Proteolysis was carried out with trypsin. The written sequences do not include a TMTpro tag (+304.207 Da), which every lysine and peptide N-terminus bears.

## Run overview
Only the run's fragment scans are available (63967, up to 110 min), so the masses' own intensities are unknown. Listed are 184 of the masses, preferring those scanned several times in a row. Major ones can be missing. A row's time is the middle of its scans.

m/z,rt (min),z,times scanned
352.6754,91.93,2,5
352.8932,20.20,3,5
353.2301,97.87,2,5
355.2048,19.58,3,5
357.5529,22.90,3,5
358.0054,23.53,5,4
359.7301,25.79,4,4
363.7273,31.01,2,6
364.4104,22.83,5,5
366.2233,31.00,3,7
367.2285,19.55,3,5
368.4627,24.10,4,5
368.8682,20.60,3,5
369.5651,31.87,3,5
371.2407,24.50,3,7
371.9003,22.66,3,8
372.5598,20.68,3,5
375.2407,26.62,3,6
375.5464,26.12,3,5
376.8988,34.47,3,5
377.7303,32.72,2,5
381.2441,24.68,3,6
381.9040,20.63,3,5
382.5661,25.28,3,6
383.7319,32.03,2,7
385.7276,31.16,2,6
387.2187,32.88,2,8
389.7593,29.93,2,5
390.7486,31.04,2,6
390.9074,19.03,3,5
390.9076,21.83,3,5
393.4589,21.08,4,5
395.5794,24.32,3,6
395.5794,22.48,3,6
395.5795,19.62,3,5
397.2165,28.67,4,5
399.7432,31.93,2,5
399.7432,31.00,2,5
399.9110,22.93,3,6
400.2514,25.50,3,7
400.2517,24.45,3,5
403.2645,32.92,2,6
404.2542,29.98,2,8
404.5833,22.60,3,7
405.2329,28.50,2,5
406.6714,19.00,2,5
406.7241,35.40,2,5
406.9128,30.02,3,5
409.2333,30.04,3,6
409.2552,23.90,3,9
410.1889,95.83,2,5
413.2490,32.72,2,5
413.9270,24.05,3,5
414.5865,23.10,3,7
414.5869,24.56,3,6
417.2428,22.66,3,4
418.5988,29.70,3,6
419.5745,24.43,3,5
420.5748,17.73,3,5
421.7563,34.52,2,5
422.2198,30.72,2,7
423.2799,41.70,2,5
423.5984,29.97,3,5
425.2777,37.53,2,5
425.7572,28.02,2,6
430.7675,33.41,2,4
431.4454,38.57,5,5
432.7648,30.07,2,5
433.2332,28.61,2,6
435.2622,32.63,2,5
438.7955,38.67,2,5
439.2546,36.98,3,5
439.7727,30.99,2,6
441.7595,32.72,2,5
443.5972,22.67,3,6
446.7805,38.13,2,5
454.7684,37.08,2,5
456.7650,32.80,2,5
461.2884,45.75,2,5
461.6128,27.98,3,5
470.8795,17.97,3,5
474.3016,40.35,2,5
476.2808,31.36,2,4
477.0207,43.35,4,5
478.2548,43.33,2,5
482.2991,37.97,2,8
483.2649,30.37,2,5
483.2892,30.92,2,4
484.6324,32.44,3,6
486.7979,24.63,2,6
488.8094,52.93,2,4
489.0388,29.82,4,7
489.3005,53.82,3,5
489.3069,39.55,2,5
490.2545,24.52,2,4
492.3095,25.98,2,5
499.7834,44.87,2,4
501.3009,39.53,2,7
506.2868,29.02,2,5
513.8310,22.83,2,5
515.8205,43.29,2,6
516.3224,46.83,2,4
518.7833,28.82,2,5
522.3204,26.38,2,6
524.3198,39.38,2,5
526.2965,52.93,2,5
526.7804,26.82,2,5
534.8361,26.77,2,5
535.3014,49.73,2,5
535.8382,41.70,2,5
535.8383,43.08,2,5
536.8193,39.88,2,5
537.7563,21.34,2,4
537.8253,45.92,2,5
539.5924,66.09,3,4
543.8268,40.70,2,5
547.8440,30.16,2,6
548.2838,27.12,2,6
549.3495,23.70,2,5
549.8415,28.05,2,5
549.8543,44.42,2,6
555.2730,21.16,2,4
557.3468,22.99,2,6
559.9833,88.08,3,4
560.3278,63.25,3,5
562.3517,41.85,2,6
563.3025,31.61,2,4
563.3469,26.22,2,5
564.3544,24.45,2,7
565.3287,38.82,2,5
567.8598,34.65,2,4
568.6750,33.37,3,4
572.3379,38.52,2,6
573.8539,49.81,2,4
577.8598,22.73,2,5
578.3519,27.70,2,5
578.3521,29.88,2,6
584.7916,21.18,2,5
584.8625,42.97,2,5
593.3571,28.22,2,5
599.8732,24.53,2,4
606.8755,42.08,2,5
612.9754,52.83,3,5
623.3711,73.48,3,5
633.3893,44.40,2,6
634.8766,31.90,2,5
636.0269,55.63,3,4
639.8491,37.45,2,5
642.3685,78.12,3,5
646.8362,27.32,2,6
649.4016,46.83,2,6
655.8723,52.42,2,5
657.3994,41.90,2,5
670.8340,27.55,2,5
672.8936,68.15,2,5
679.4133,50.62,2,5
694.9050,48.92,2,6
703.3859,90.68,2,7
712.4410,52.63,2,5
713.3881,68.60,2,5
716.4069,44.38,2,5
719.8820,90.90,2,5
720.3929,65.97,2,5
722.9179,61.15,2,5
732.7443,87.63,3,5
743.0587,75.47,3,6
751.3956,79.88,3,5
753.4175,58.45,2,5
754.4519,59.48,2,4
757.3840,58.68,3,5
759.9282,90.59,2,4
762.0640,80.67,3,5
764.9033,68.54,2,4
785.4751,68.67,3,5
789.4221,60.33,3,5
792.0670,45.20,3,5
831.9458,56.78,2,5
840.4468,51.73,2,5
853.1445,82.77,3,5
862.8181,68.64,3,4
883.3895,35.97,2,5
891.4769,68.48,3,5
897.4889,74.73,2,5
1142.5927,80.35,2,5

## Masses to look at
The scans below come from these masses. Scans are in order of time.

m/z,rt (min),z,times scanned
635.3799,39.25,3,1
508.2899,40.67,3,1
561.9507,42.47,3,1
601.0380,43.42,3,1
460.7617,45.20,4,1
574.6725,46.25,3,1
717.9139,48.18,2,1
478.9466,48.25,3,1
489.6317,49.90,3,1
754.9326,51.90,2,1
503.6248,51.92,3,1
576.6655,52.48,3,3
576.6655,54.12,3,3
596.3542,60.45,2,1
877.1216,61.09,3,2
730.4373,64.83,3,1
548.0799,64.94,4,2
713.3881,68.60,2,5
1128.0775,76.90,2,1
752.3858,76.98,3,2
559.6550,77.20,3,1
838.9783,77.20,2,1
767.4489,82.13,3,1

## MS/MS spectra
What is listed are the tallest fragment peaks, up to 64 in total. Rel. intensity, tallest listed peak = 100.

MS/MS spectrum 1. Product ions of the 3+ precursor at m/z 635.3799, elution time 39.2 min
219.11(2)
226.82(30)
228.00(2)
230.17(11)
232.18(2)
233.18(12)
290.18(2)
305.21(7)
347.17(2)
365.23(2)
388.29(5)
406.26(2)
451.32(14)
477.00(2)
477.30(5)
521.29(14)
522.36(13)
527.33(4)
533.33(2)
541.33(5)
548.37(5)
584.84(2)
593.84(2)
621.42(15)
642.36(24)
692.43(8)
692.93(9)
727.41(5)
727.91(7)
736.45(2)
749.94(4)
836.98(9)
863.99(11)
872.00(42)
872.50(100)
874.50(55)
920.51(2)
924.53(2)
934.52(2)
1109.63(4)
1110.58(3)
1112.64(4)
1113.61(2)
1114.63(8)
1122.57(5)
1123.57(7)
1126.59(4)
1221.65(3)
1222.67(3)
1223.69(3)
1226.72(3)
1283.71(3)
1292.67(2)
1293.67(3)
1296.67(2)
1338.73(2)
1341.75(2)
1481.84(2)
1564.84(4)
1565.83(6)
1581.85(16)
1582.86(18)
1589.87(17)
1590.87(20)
Ranking:
#1 TDKQSDVAK, probability 99%
Annotated peaks:
  305.21 intact tag
  406.26 b1
  451.32 y1
  477.30 b3++
  521.29 b2
  522.36 y2
  541.33 b4++
  584.84 b5++
  621.42 y3
  642.36 b6++
  692.43 y7++
  692.93 y7++ isotope
  727.41 b8++
  727.91 b8++ isotope
  736.45 y4
  749.94 y8++
  934.52 y6-NH3
  1283.71 b6
  1481.84 y8-NH3

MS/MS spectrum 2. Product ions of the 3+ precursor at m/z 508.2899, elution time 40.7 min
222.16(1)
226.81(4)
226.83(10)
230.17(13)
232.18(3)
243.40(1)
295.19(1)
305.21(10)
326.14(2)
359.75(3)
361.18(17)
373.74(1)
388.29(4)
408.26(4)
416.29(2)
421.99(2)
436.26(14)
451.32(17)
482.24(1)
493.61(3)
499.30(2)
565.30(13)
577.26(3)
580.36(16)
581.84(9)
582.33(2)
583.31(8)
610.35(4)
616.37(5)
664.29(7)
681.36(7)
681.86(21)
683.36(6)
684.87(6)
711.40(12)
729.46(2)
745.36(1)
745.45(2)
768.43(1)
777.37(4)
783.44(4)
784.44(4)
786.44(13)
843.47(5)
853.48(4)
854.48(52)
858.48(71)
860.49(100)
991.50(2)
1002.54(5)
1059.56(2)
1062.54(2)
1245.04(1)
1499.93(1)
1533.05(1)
Ranking:
#1 RATILSTDGER, probability 90%
Annotated peaks:
  305.21 intact tag
  361.18 y3
  373.74 b4++
  577.26 y5
  581.84 b8++
  610.35 b9++
  616.37 b3-NH3
  664.29 y6
  729.46 b4-NH3
  777.37 y7
  991.50 y9
  1062.54 y10

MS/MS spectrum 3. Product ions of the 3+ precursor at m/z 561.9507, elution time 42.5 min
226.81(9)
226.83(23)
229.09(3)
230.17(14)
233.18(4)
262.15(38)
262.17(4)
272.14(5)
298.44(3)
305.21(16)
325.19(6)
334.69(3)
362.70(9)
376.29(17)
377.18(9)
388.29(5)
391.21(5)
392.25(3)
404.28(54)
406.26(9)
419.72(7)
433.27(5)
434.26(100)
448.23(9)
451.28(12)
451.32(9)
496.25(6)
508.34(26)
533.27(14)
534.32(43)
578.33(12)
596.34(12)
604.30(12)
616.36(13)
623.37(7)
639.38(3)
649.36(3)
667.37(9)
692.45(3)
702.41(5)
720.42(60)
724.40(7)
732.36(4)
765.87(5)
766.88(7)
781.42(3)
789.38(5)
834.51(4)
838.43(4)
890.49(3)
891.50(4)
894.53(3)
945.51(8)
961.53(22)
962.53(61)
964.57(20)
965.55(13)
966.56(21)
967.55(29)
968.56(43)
Ranking:
#1 FGSAGGGGGGAAGVN[Deamidated]SR, probability 99%
Annotated peaks:
  262.15 y2
  305.21 intact tag
  377.18 y3
  533.27 y5
  578.33 b3-H2O
  596.34 b3
  604.30 y6
  639.38 a4
  649.36 b4-H2O
  667.37 b4
  724.40 b5
  732.36 y8
  781.42 b6
  789.38 y9
  838.43 b7

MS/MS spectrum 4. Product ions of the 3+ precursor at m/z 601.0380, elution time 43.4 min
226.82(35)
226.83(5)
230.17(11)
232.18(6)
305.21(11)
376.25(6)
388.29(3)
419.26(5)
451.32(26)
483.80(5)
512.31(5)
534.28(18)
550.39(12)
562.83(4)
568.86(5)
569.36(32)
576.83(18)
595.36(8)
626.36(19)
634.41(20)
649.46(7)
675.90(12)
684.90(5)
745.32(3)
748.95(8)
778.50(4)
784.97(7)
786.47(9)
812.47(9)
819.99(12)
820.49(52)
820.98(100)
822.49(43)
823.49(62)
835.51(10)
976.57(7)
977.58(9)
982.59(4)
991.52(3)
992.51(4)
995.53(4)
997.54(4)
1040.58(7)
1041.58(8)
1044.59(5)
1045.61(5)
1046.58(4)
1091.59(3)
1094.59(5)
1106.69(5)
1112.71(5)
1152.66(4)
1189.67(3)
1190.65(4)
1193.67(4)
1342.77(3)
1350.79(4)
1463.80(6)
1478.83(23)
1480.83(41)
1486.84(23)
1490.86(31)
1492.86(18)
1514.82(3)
Ranking:
#1 NDKGEVVK, probability 99%
Annotated peaks:
  305.21 intact tag
  419.26 b1
  451.32 y1
  483.80 b3++
  512.31 b4++
  534.28 b2
  550.39 y2
  576.83 b5++
  595.36 p-NH3+++
  626.36 b6++
  634.41 y6++
  649.46 y3
  675.90 b7++
  778.50 y4
  835.51 y5
  1152.66 b5
  1350.79 b7

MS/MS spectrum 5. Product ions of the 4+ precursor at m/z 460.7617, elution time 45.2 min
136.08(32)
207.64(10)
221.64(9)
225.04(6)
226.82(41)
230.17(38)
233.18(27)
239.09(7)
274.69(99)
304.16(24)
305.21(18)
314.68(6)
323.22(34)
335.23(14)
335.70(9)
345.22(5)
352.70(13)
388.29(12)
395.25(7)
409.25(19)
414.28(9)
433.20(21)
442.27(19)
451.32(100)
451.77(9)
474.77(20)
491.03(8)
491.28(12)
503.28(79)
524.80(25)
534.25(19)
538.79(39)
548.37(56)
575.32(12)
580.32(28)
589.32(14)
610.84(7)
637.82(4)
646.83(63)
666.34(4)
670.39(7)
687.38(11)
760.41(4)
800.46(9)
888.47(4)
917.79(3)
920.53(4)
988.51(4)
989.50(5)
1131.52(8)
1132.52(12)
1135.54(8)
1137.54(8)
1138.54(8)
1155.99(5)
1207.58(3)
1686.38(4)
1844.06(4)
Ranking:
#1 NREIMGATDPK, probability 99%
Annotated peaks:
  274.69 y2++
  305.21 intact tag
  352.70 b3++
  409.25 b4++
  451.32 y1
  474.77 b5++
  503.28 b6++
  538.79 b7++
  548.37 y2
  580.32 b8-H2O++
  589.32 b8++
  637.82 b9-H2O++
  646.83 b9++
  687.38 b3-NH3
  800.46 b4-NH3
  988.51 b6-NH3

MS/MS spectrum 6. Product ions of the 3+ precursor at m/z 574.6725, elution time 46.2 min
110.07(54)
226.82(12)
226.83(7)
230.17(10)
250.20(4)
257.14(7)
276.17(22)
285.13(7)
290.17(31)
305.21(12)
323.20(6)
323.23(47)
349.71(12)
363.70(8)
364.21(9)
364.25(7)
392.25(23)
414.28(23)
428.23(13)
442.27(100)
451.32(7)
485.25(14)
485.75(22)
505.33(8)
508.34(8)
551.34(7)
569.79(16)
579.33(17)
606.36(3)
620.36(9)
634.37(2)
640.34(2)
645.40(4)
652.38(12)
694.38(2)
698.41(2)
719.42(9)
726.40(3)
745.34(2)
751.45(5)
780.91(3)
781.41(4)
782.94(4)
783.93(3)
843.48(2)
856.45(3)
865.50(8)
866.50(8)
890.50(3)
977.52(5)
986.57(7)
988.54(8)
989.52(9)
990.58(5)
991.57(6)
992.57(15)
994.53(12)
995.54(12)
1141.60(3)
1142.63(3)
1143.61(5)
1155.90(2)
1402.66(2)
Ranking:
#1 ESVVISGTHGK, probability 95%
Annotated peaks:
  110.07 H immonium
  305.21 intact tag
  323.20 y3++
  451.32 y1
  508.34 y2
  620.36 b3
  645.40 y3
  719.42 b4
  890.50 y6
  986.57 y7-NH3

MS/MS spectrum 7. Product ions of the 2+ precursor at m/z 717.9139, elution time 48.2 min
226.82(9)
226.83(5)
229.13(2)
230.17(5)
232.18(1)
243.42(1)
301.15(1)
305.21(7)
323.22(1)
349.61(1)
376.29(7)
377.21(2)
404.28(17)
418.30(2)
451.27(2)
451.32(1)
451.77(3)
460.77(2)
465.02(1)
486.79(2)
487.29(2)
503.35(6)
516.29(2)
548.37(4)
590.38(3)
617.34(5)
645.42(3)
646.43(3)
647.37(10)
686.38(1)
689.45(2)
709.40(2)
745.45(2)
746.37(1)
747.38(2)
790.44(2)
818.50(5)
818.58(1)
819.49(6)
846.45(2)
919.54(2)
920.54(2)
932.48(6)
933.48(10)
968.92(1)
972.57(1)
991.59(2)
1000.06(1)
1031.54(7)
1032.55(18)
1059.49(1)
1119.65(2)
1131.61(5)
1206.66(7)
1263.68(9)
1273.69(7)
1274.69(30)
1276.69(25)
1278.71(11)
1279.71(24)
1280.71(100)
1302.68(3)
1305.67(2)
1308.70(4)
Ranking:
#1 VVSVETAQAAR, probability 99%
Annotated peaks:
  229.13 y2-NH3
  305.21 intact tag
  376.29 a1
  404.28 b1
  503.35 b2
  516.29 y5
  590.38 b3
  617.34 y6
  689.45 b4
  709.40 p-NH3++
  746.37 y7
  818.50 b5
  919.54 b6
  920.54 b6 isotope
  932.48 y9
  972.57 b7-H2O
  1031.54 y10

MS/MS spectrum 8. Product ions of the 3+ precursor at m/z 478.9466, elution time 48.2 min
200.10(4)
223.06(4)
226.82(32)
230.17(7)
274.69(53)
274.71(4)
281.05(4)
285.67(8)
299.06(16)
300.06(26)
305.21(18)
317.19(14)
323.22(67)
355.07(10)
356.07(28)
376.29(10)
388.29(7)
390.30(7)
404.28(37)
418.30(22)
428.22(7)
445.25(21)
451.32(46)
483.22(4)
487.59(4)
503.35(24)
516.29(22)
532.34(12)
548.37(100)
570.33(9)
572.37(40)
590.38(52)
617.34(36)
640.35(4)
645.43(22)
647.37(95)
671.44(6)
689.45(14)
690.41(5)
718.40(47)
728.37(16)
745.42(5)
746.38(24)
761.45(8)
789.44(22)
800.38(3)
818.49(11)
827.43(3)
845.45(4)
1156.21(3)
The same neutral mass as scan 7, in a different charge state and at about the same time. The peaks in common include that scan's b1, b2, b3, b4, b5, y5, y6 and y7.
Ranking:
#1 VVSVETAQAAR, probability 99%
Annotated peaks:
  305.21 intact tag
  317.19 y3
  376.29 a1
  404.28 b1
  428.22 y4-NH3
  445.25 y4
  503.35 b2
  516.29 y5
  572.37 b3-H2O
  590.38 b3
  617.34 y6
  671.44 b4-H2O
  689.45 b4
  728.37 y7-H2O
  746.38 y7
  818.49 b5
  827.43 y8-H2O
  845.45 y8
Looks chimeric with: INDAAPPK, 3+, precursor 478.62. Ions: y1 451.32, b2 532.34, y2 548.37, y3 645.43, b3 647.37, b4 718.40, b5 789.44

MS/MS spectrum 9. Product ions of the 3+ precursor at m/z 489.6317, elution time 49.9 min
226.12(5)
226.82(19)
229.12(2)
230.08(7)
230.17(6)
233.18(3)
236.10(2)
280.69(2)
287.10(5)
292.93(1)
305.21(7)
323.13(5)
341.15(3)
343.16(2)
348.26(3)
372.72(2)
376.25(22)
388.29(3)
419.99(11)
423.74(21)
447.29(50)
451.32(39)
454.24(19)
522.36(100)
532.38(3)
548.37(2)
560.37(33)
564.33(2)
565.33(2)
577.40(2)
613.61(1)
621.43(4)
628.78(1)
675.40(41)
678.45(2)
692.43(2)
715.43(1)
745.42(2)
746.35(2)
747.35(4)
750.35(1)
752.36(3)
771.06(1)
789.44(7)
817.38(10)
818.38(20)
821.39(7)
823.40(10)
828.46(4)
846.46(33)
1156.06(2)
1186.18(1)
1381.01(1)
Ranking:
#1 AALDNGVAK, probability 99%
Annotated peaks:
  229.12 internal LD
  230.08 internal DN
  287.10 internal DNG
  305.21 intact tag
  343.16 internal LDN
  348.26 a1
  376.25 b1
  447.29 b2
  451.32 y1
  522.36 y2
  532.38 a3
  560.37 b3
  621.43 y3
  675.40 b4
  678.45 y4
  789.44 b5
  828.46 b6-H2O
  846.46 b6

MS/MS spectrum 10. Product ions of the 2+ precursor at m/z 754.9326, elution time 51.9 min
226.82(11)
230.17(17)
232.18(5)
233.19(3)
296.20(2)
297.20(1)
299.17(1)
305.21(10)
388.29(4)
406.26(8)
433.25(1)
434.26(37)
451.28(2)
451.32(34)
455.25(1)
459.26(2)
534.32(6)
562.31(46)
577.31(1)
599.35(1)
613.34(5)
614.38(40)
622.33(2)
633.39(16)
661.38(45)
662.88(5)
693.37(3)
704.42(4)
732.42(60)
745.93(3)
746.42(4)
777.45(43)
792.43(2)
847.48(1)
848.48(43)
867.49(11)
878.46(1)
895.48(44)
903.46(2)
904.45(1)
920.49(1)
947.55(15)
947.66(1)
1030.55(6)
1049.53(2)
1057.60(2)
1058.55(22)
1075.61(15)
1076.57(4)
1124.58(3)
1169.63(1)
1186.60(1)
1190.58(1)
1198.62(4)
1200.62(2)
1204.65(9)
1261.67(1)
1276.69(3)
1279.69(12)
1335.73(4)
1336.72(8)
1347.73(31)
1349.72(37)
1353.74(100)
Ranking:
#1 EQVAYYK, probability 99%
Annotated peaks:
  299.17 internal QVA
  305.21 intact tag
  406.26 a1
  434.26 b1
  451.32 y1
  534.32 a2
  562.31 b2
  614.38 y2
  633.39 a3
  661.38 b3
  704.42 a4
  732.42 b4
  745.93 p-H2O++
  746.42 p-NH3++
  777.45 y3
  848.48 y4
  867.49 a5
  878.46 b5-NH3
  895.48 b5
  947.55 y5
  1030.55 a6
  1058.55 b6
  1075.61 y6

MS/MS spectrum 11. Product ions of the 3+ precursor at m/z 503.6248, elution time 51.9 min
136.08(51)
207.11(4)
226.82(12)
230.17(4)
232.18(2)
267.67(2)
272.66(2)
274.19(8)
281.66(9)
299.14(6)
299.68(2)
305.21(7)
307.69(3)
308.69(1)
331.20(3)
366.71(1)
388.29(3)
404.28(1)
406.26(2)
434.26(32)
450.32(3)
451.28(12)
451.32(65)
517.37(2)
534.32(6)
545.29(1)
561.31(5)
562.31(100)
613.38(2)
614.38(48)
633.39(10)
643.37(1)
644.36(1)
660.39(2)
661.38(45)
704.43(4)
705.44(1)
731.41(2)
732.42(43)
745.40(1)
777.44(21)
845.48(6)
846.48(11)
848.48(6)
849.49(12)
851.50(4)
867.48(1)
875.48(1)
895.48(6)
Same neutral mass as scan 10, at another charge and at about the same time. Recurring here: that scan's b2, b3, b4, b5, y1, y2, y3 and y4.
Ranking:
#1 EQVAYYK, probability 99%
Annotated peaks:
  136.08 Y immonium
  305.21 intact tag
  307.69 y2++
  406.26 a1
  434.26 b1
  451.32 y1
  534.32 a2
  545.29 b2-NH3
  562.31 b2
  614.38 y2
  633.39 a3
  643.37 b3-H2O
  644.36 b3-NH3
  661.38 b3
  704.43 a4
  732.42 b4
  777.44 y3
  848.48 y4
  867.48 a5
  895.48 b5

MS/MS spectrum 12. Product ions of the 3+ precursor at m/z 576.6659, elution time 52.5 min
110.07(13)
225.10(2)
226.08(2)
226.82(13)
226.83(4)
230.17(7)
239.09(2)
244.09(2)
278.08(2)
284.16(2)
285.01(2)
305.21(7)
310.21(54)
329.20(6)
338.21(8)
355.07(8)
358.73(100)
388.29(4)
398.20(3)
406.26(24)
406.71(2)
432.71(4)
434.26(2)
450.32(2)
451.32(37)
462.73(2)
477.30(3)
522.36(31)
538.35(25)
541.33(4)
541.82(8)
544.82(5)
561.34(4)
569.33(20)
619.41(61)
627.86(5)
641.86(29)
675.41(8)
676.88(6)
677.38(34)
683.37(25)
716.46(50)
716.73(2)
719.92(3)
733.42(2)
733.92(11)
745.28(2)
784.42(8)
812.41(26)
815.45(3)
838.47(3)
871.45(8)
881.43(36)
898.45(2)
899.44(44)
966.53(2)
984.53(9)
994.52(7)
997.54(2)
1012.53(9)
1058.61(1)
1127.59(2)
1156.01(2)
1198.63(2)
Ranking:
#1 TYNESLPPAK, probability 99%
Annotated peaks:
  226.08 internal NE-H2O
  244.09 internal NE
  305.21 intact tag
  310.21 y3++
  358.73 y4++
  406.26 b1
  451.32 y1
  522.36 y2
  541.33 a2
  569.33 b2
  619.41 y3
  683.37 b3
  716.46 y4
  784.42 a4
  812.41 b4
  871.45 a5
  881.43 b5-H2O
  899.44 b5
  984.53 a6
  994.52 b6-H2O
  1012.53 b6

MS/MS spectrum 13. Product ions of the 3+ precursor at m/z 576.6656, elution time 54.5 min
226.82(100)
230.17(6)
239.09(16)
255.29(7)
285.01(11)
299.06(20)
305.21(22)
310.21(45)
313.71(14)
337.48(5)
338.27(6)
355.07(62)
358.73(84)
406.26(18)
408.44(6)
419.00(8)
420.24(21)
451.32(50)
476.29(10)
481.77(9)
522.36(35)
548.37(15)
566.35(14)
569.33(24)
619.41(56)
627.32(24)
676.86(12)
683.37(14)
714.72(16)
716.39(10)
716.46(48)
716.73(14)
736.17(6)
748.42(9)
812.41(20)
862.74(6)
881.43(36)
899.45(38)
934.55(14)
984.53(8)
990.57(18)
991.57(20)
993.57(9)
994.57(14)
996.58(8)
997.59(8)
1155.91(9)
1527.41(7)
Same precursor as scan 12, but 2 min later. Shared peaks include scan 12's b4, b5, y1, y2, y3, y3++, y4 and y4++.
Ranking:
#1 TYNESLPPAK, probability 99%
Annotated peaks:
  305.21 intact tag
  310.21 y3++
  358.73 y4++
  406.26 b1
  451.32 y1
  522.36 y2
  569.33 b2
  619.41 y3
  683.37 b3
  716.46 y4
  812.41 b4
  881.43 b5-H2O
  899.45 b5

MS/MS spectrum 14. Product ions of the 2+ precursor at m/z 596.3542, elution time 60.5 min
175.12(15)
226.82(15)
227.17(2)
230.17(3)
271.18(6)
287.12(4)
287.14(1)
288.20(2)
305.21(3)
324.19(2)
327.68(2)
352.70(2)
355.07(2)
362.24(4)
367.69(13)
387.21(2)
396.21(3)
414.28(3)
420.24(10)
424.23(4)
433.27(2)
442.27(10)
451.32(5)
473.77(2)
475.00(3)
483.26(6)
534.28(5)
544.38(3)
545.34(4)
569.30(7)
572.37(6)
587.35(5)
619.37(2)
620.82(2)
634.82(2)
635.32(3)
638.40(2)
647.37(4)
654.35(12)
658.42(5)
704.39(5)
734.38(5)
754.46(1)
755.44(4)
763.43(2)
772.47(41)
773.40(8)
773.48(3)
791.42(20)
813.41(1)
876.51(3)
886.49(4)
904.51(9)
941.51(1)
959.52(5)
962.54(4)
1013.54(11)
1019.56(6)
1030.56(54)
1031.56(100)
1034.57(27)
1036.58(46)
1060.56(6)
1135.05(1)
Ranking:
#1 DNLGSIIR, probability 95%
Annotated peaks:
  175.12 y1
  271.18 y2-NH3
  288.20 y2
  305.21 intact tag
  420.24 b1
  534.28 b2
  545.34 y5
  587.35 p-H2O++
  619.37 a3
  647.37 b3
  658.42 y6
  704.39 b4
  754.46 y7-H2O
  755.44 y7-NH3
  763.43 a5
  772.47 y7
  791.42 b5
  876.51 a6
  886.49 b6-H2O
  904.51 b6

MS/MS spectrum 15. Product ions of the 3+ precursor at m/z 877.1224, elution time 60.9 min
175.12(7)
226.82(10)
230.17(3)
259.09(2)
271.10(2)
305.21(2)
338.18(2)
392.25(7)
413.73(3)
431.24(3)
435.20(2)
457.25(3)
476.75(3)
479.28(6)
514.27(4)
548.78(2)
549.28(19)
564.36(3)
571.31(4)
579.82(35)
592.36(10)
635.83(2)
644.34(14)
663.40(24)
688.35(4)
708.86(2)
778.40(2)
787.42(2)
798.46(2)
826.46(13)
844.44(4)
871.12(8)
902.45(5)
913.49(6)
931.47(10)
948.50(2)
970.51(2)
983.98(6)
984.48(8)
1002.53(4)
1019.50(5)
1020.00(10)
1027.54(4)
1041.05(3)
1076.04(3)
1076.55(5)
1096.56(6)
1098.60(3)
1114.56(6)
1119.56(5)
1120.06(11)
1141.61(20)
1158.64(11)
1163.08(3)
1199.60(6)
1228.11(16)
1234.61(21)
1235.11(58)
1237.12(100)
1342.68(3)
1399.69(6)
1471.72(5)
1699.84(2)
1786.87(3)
Ranking:
#1 SSLAYSGGSVEEPLSGVRPNYR, probability 99%
Annotated peaks:
  175.12 y1
  259.09 internal EE
  305.21 intact tag
  338.18 y2
  392.25 b1
  431.24 y7++
  435.20 y3-NH3
  479.28 b2
  549.28 y4
  564.36 a3
  571.31 y10-NH3++
  579.82 y10++
  592.36 b3
  635.83 y11-NH3++
  644.34 y11++
  663.40 b4
  688.35 y5-NH3
  708.86 y12++
  787.42 y6-NH3
  826.46 b5
  844.44 y7-NH3
  871.12 p-H2O+++
  902.45 y17++
  913.49 b6
  931.47 y8-NH3
  948.50 y8
  970.51 b7
  983.98 y18++
  984.48 y18++ isotope
  1019.50 y19++
  1020.00 y19++ isotope
  1027.54 b8
  1041.05 b18++
  1076.04 y20++
  1076.55 y20++ isotope
  1096.56 b9-H2O
  1114.56 b9
  1119.56 y21++
  1120.06 y21++ isotope
  1141.61 y10-NH3
  1158.64 y10
  1342.68 b11
  1399.69 y12-NH3
  1471.72 b12
  1699.84 y16-NH3
  1786.87 y17-NH3

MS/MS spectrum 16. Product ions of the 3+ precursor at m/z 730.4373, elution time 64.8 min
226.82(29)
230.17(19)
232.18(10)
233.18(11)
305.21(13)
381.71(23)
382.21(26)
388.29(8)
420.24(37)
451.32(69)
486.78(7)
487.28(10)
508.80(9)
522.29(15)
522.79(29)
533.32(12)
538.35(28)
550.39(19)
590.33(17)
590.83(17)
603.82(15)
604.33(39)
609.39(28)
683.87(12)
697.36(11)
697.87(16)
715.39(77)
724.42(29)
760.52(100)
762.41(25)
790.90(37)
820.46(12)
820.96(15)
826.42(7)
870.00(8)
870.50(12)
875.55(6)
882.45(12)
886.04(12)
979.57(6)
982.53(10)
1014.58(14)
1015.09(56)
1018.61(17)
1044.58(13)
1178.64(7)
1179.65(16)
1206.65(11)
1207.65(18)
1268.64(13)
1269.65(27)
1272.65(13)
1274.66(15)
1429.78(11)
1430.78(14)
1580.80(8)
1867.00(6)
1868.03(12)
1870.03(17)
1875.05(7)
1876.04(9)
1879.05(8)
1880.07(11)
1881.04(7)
Ranking:
#1 DIGYEKDPLVK, probability 99%
Annotated peaks:
  305.21 intact tag
  420.24 b1
  451.32 y1
  533.32 b2
  550.39 y2
  715.39 b7++
  760.52 y4
  820.46 b9++
  820.96 b9++ isotope
  870.00 b10++
  870.50 b10++ isotope
  875.55 y5
  882.45 b5
  1429.78 b7
  1430.78 b7 isotope
Looks chimeric with: REGDLPAYWADASK, 3+, precursor 729.73. Ions: y2 538.35, y3 609.39, y4 724.42, b4 762.41, b8 1206.65

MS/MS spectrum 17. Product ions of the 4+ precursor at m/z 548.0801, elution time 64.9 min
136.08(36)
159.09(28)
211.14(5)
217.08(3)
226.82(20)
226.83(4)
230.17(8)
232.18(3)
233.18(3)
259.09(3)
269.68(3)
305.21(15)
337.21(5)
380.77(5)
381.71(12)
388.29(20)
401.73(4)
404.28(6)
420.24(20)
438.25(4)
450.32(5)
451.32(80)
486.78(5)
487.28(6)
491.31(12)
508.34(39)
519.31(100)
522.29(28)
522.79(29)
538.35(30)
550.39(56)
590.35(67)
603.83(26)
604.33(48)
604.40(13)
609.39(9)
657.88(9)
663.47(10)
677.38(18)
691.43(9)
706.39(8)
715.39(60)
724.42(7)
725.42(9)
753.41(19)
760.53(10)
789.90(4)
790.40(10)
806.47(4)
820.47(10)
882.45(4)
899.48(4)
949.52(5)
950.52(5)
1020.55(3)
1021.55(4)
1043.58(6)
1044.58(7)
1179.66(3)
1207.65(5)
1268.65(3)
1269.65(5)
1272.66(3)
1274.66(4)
The same neutral mass as scan 16, in a different charge state and at about the same time. Recurring here: scan 16's b1, b5, b7++, b9++, y1, y2 and y4.
Ranking:
#1 DIGYEKDPLVK, probability 99%
Annotated peaks:
  136.08 Y immonium
  305.21 intact tag
  380.77 y4++
  420.24 b1
  451.32 y1
  550.39 y2
  590.35 b3
  657.88 b6++
  663.47 y3
  677.38 internal EKD
  706.39 b7-H2O++
  715.39 b7++
  753.41 b4
  760.53 y4
  820.47 b9++
  882.45 b5
Looks chimeric with: SVLSEEALGK, 3+, precursor 547.66. Ions: b2 491.31, y2 508.34, b3 604.40, b4 691.43, b6 949.52, b7 1020.55

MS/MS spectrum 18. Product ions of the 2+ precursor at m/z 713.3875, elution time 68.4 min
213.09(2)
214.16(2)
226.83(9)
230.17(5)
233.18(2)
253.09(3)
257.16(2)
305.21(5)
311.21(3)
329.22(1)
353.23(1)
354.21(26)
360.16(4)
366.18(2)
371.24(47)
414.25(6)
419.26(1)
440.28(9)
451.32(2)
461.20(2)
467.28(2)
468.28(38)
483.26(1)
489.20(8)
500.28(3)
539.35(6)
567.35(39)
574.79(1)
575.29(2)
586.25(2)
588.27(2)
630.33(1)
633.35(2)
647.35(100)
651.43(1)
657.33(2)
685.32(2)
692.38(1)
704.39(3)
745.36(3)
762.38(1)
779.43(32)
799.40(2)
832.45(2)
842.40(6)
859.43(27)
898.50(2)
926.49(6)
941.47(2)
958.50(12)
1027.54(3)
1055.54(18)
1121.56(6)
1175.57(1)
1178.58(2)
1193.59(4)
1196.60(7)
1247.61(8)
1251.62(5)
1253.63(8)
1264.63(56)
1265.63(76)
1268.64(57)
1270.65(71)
Ranking:
#1 YVPDFEPVR, probability 99%
Annotated peaks:
  213.09 internal PD
  257.16 y2-NH3
  305.21 intact tag
  353.23 y3-H2O
  354.21 y3-NH3
  360.16 internal PDF
  371.24 y3
  440.28 a1
  468.28 b1
  483.26 y4-NH3
  489.20 internal PDFE
  500.28 y4
  539.35 a2
  567.35 b2
  586.25 internal PDFEP
  630.33 y5-NH3
  647.35 y5
  685.32 internal PDFEPV
  704.39 p-H2O++
  745.36 y6-NH3
  762.38 y6
  779.43 b4
  842.40 y7-NH3
  859.43 y7
  898.50 a5
  926.49 b5
  941.47 y8-NH3
  958.50 y8
  1027.54 a6
  1055.54 b6

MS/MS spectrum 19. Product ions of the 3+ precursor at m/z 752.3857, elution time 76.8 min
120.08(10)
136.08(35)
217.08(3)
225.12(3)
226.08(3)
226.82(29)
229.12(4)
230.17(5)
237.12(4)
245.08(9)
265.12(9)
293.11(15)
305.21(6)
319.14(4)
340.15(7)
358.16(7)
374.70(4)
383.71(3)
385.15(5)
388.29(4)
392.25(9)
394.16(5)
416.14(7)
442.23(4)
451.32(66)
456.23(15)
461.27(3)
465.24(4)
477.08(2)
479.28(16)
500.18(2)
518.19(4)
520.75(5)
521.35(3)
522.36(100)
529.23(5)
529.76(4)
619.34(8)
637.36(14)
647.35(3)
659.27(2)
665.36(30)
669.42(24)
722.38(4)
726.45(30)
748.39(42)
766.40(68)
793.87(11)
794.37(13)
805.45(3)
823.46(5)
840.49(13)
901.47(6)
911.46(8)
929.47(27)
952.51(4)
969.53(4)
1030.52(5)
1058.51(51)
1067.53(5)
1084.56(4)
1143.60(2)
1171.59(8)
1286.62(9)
Ranking:
#1 SSWTYELDENGFAK, probability 99%
Annotated peaks:
  120.08 F immonium
  136.08 Y immonium
  217.08 internal DE-CO
  229.12 internal LD
  237.12 internal TY-CO
  245.08 internal DE
  265.12 internal TY
  293.11 internal YE
  305.21 intact tag
  319.14 internal NGF
  340.15 internal ELD-H2O
  358.16 internal ELD
  392.25 b1
  394.16 internal TYE
  416.14 internal DENG
  451.32 y1
  461.27 b2-H2O
  479.28 b2
  522.36 y2
  637.36 a3
  647.35 b3-H2O
  665.36 b3
  669.42 y3
  726.45 y4
  748.39 b4-H2O
  766.40 b4
  823.46 y5-NH3
  840.49 y5
  901.47 a5
  911.46 b5-H2O
  929.47 b5
  952.51 y6-NH3
  969.53 y6
  1030.52 a6
  1058.51 b6
  1067.53 y7-NH3
  1084.56 y7
  1143.60 a7
  1171.59 b7
  1286.62 b8

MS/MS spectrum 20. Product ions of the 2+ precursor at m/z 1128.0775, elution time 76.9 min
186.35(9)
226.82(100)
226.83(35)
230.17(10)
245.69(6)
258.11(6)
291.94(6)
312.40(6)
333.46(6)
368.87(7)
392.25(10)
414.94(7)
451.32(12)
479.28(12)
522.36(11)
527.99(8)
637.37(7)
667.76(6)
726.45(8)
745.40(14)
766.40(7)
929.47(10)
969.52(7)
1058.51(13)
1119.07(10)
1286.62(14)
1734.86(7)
Same neutral mass as scan 19, at another charge and at about the same time. The peaks in common include scan 19's b4, b5, b6, b8, y1, y2, y4 and y6.
Ranking:
#1 SSWTYELDENGFAK, probability 99%
Annotated peaks:
  392.25 b1
  451.32 y1
  479.28 b2
  522.36 y2
  637.37 a3
  726.45 y4
  766.40 b4
  929.47 b5
  969.52 y6
  1058.51 b6
  1119.07 p-H2O++
  1286.62 b8

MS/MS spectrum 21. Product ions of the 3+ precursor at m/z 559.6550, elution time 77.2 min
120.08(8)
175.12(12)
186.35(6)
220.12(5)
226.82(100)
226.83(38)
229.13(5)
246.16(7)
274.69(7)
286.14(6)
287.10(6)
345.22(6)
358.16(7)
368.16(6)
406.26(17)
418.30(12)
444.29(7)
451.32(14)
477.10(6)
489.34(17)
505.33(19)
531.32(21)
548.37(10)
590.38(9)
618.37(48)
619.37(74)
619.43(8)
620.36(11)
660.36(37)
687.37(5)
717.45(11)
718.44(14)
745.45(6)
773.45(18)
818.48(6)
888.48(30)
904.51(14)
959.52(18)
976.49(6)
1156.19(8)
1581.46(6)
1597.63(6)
Ranking:
#1 TVNVADIESVVAR, probability 99%
Annotated peaks:
  175.12 y1
  229.13 y2-NH3
  246.16 y2
  286.14 internal VAD
  345.22 y3
  358.16 internal DIE
  406.26 b1
  444.29 y4
  505.33 b2
  531.32 y5
  619.37 b3
  660.36 y6
  718.44 b4
  773.45 y7
  888.48 y8
  904.51 b6
  959.52 y9

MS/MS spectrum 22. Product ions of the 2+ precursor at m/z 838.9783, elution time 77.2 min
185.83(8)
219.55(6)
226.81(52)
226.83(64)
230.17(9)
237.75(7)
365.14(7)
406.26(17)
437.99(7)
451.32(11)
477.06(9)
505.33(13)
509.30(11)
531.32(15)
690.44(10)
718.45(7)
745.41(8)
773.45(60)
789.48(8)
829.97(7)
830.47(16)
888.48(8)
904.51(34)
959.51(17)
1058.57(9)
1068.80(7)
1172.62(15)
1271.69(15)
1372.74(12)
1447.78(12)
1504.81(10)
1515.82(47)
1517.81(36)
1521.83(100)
The same neutral mass as scan 21, at another charge and at about the same time. Recurring here: that scan's b1, b2, b4, b6, y5, y7, y8 and y9.
Ranking:
#1 TVNVADIESVVAR, probability 99%
Annotated peaks:
  406.26 b1
  505.33 b2
  531.32 y5
  690.44 a4
  718.45 b4
  773.45 y7
  789.48 b5
  829.97 p-H2O++
  830.47 p-NH3++
  888.48 y8
  904.51 b6
  959.51 y9
  1058.57 y10
  1172.62 y11
  1271.69 y12

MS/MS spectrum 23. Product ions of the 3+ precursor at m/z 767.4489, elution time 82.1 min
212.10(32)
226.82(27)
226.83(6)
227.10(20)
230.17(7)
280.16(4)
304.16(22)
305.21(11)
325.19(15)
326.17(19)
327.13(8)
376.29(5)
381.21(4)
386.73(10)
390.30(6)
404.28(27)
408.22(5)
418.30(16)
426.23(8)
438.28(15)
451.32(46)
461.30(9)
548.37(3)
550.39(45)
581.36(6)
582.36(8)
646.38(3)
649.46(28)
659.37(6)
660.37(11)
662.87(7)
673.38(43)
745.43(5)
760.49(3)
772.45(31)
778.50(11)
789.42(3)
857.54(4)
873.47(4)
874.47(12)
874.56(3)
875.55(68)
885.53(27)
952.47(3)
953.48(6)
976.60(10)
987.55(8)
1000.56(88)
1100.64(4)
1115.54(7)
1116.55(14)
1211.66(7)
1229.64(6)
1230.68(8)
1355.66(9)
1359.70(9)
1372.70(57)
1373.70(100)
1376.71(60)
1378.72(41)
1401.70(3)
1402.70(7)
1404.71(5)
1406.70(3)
Ranking:
#1 VGPDVLDPNLTPEVVK, probability 99%
Annotated peaks:
  212.10 internal PN
  227.10 internal PE
  305.21 intact tag
  325.19 internal PNL
  326.17 internal LDP
  327.13 internal DPN
  376.29 a1
  404.28 b1
  426.23 internal PNLT
  438.28 y5++
  451.32 y1
  461.30 b2
  550.39 y2
  649.46 y3
  673.38 b4
  760.49 y4-H2O
  772.45 b5
  778.50 y4
  857.54 y5-H2O
  875.55 y5
  885.53 b6
  976.60 y6
  1000.56 b7
  1211.66 b9

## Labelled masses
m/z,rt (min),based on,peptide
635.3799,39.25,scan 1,TDKQSDVAK
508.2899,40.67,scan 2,RATILSTDGER
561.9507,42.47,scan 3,FGSAGGGGGGAAGVN[Deamidated]SR
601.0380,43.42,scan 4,NDKGEVVK
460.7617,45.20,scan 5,NREIMGATDPK
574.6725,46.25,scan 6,ESVVISGTHGK
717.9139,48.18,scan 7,VVSVETAQAAR
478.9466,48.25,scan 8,VVSVETAQAAR
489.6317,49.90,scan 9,AALDNGVAK
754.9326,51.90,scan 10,EQVAYYK
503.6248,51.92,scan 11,EQVAYYK
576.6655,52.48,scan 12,TYNESLPPAK
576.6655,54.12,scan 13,TYNESLPPAK
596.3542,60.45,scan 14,DNLGSIIR
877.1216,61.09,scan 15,SSLAYSGGSVEEPLSGVRPNYR
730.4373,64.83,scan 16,DIGYEKDPLVK
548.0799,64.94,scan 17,DIGYEKDPLVK
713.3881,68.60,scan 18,YVPDFEPVR
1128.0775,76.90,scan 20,SSWTYELDENGFAK
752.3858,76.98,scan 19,SSWTYELDENGFAK
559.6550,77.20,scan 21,TVNVADIESVVAR
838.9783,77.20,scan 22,TVNVADIESVVAR
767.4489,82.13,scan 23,VGPDVLDPNLTPEVVK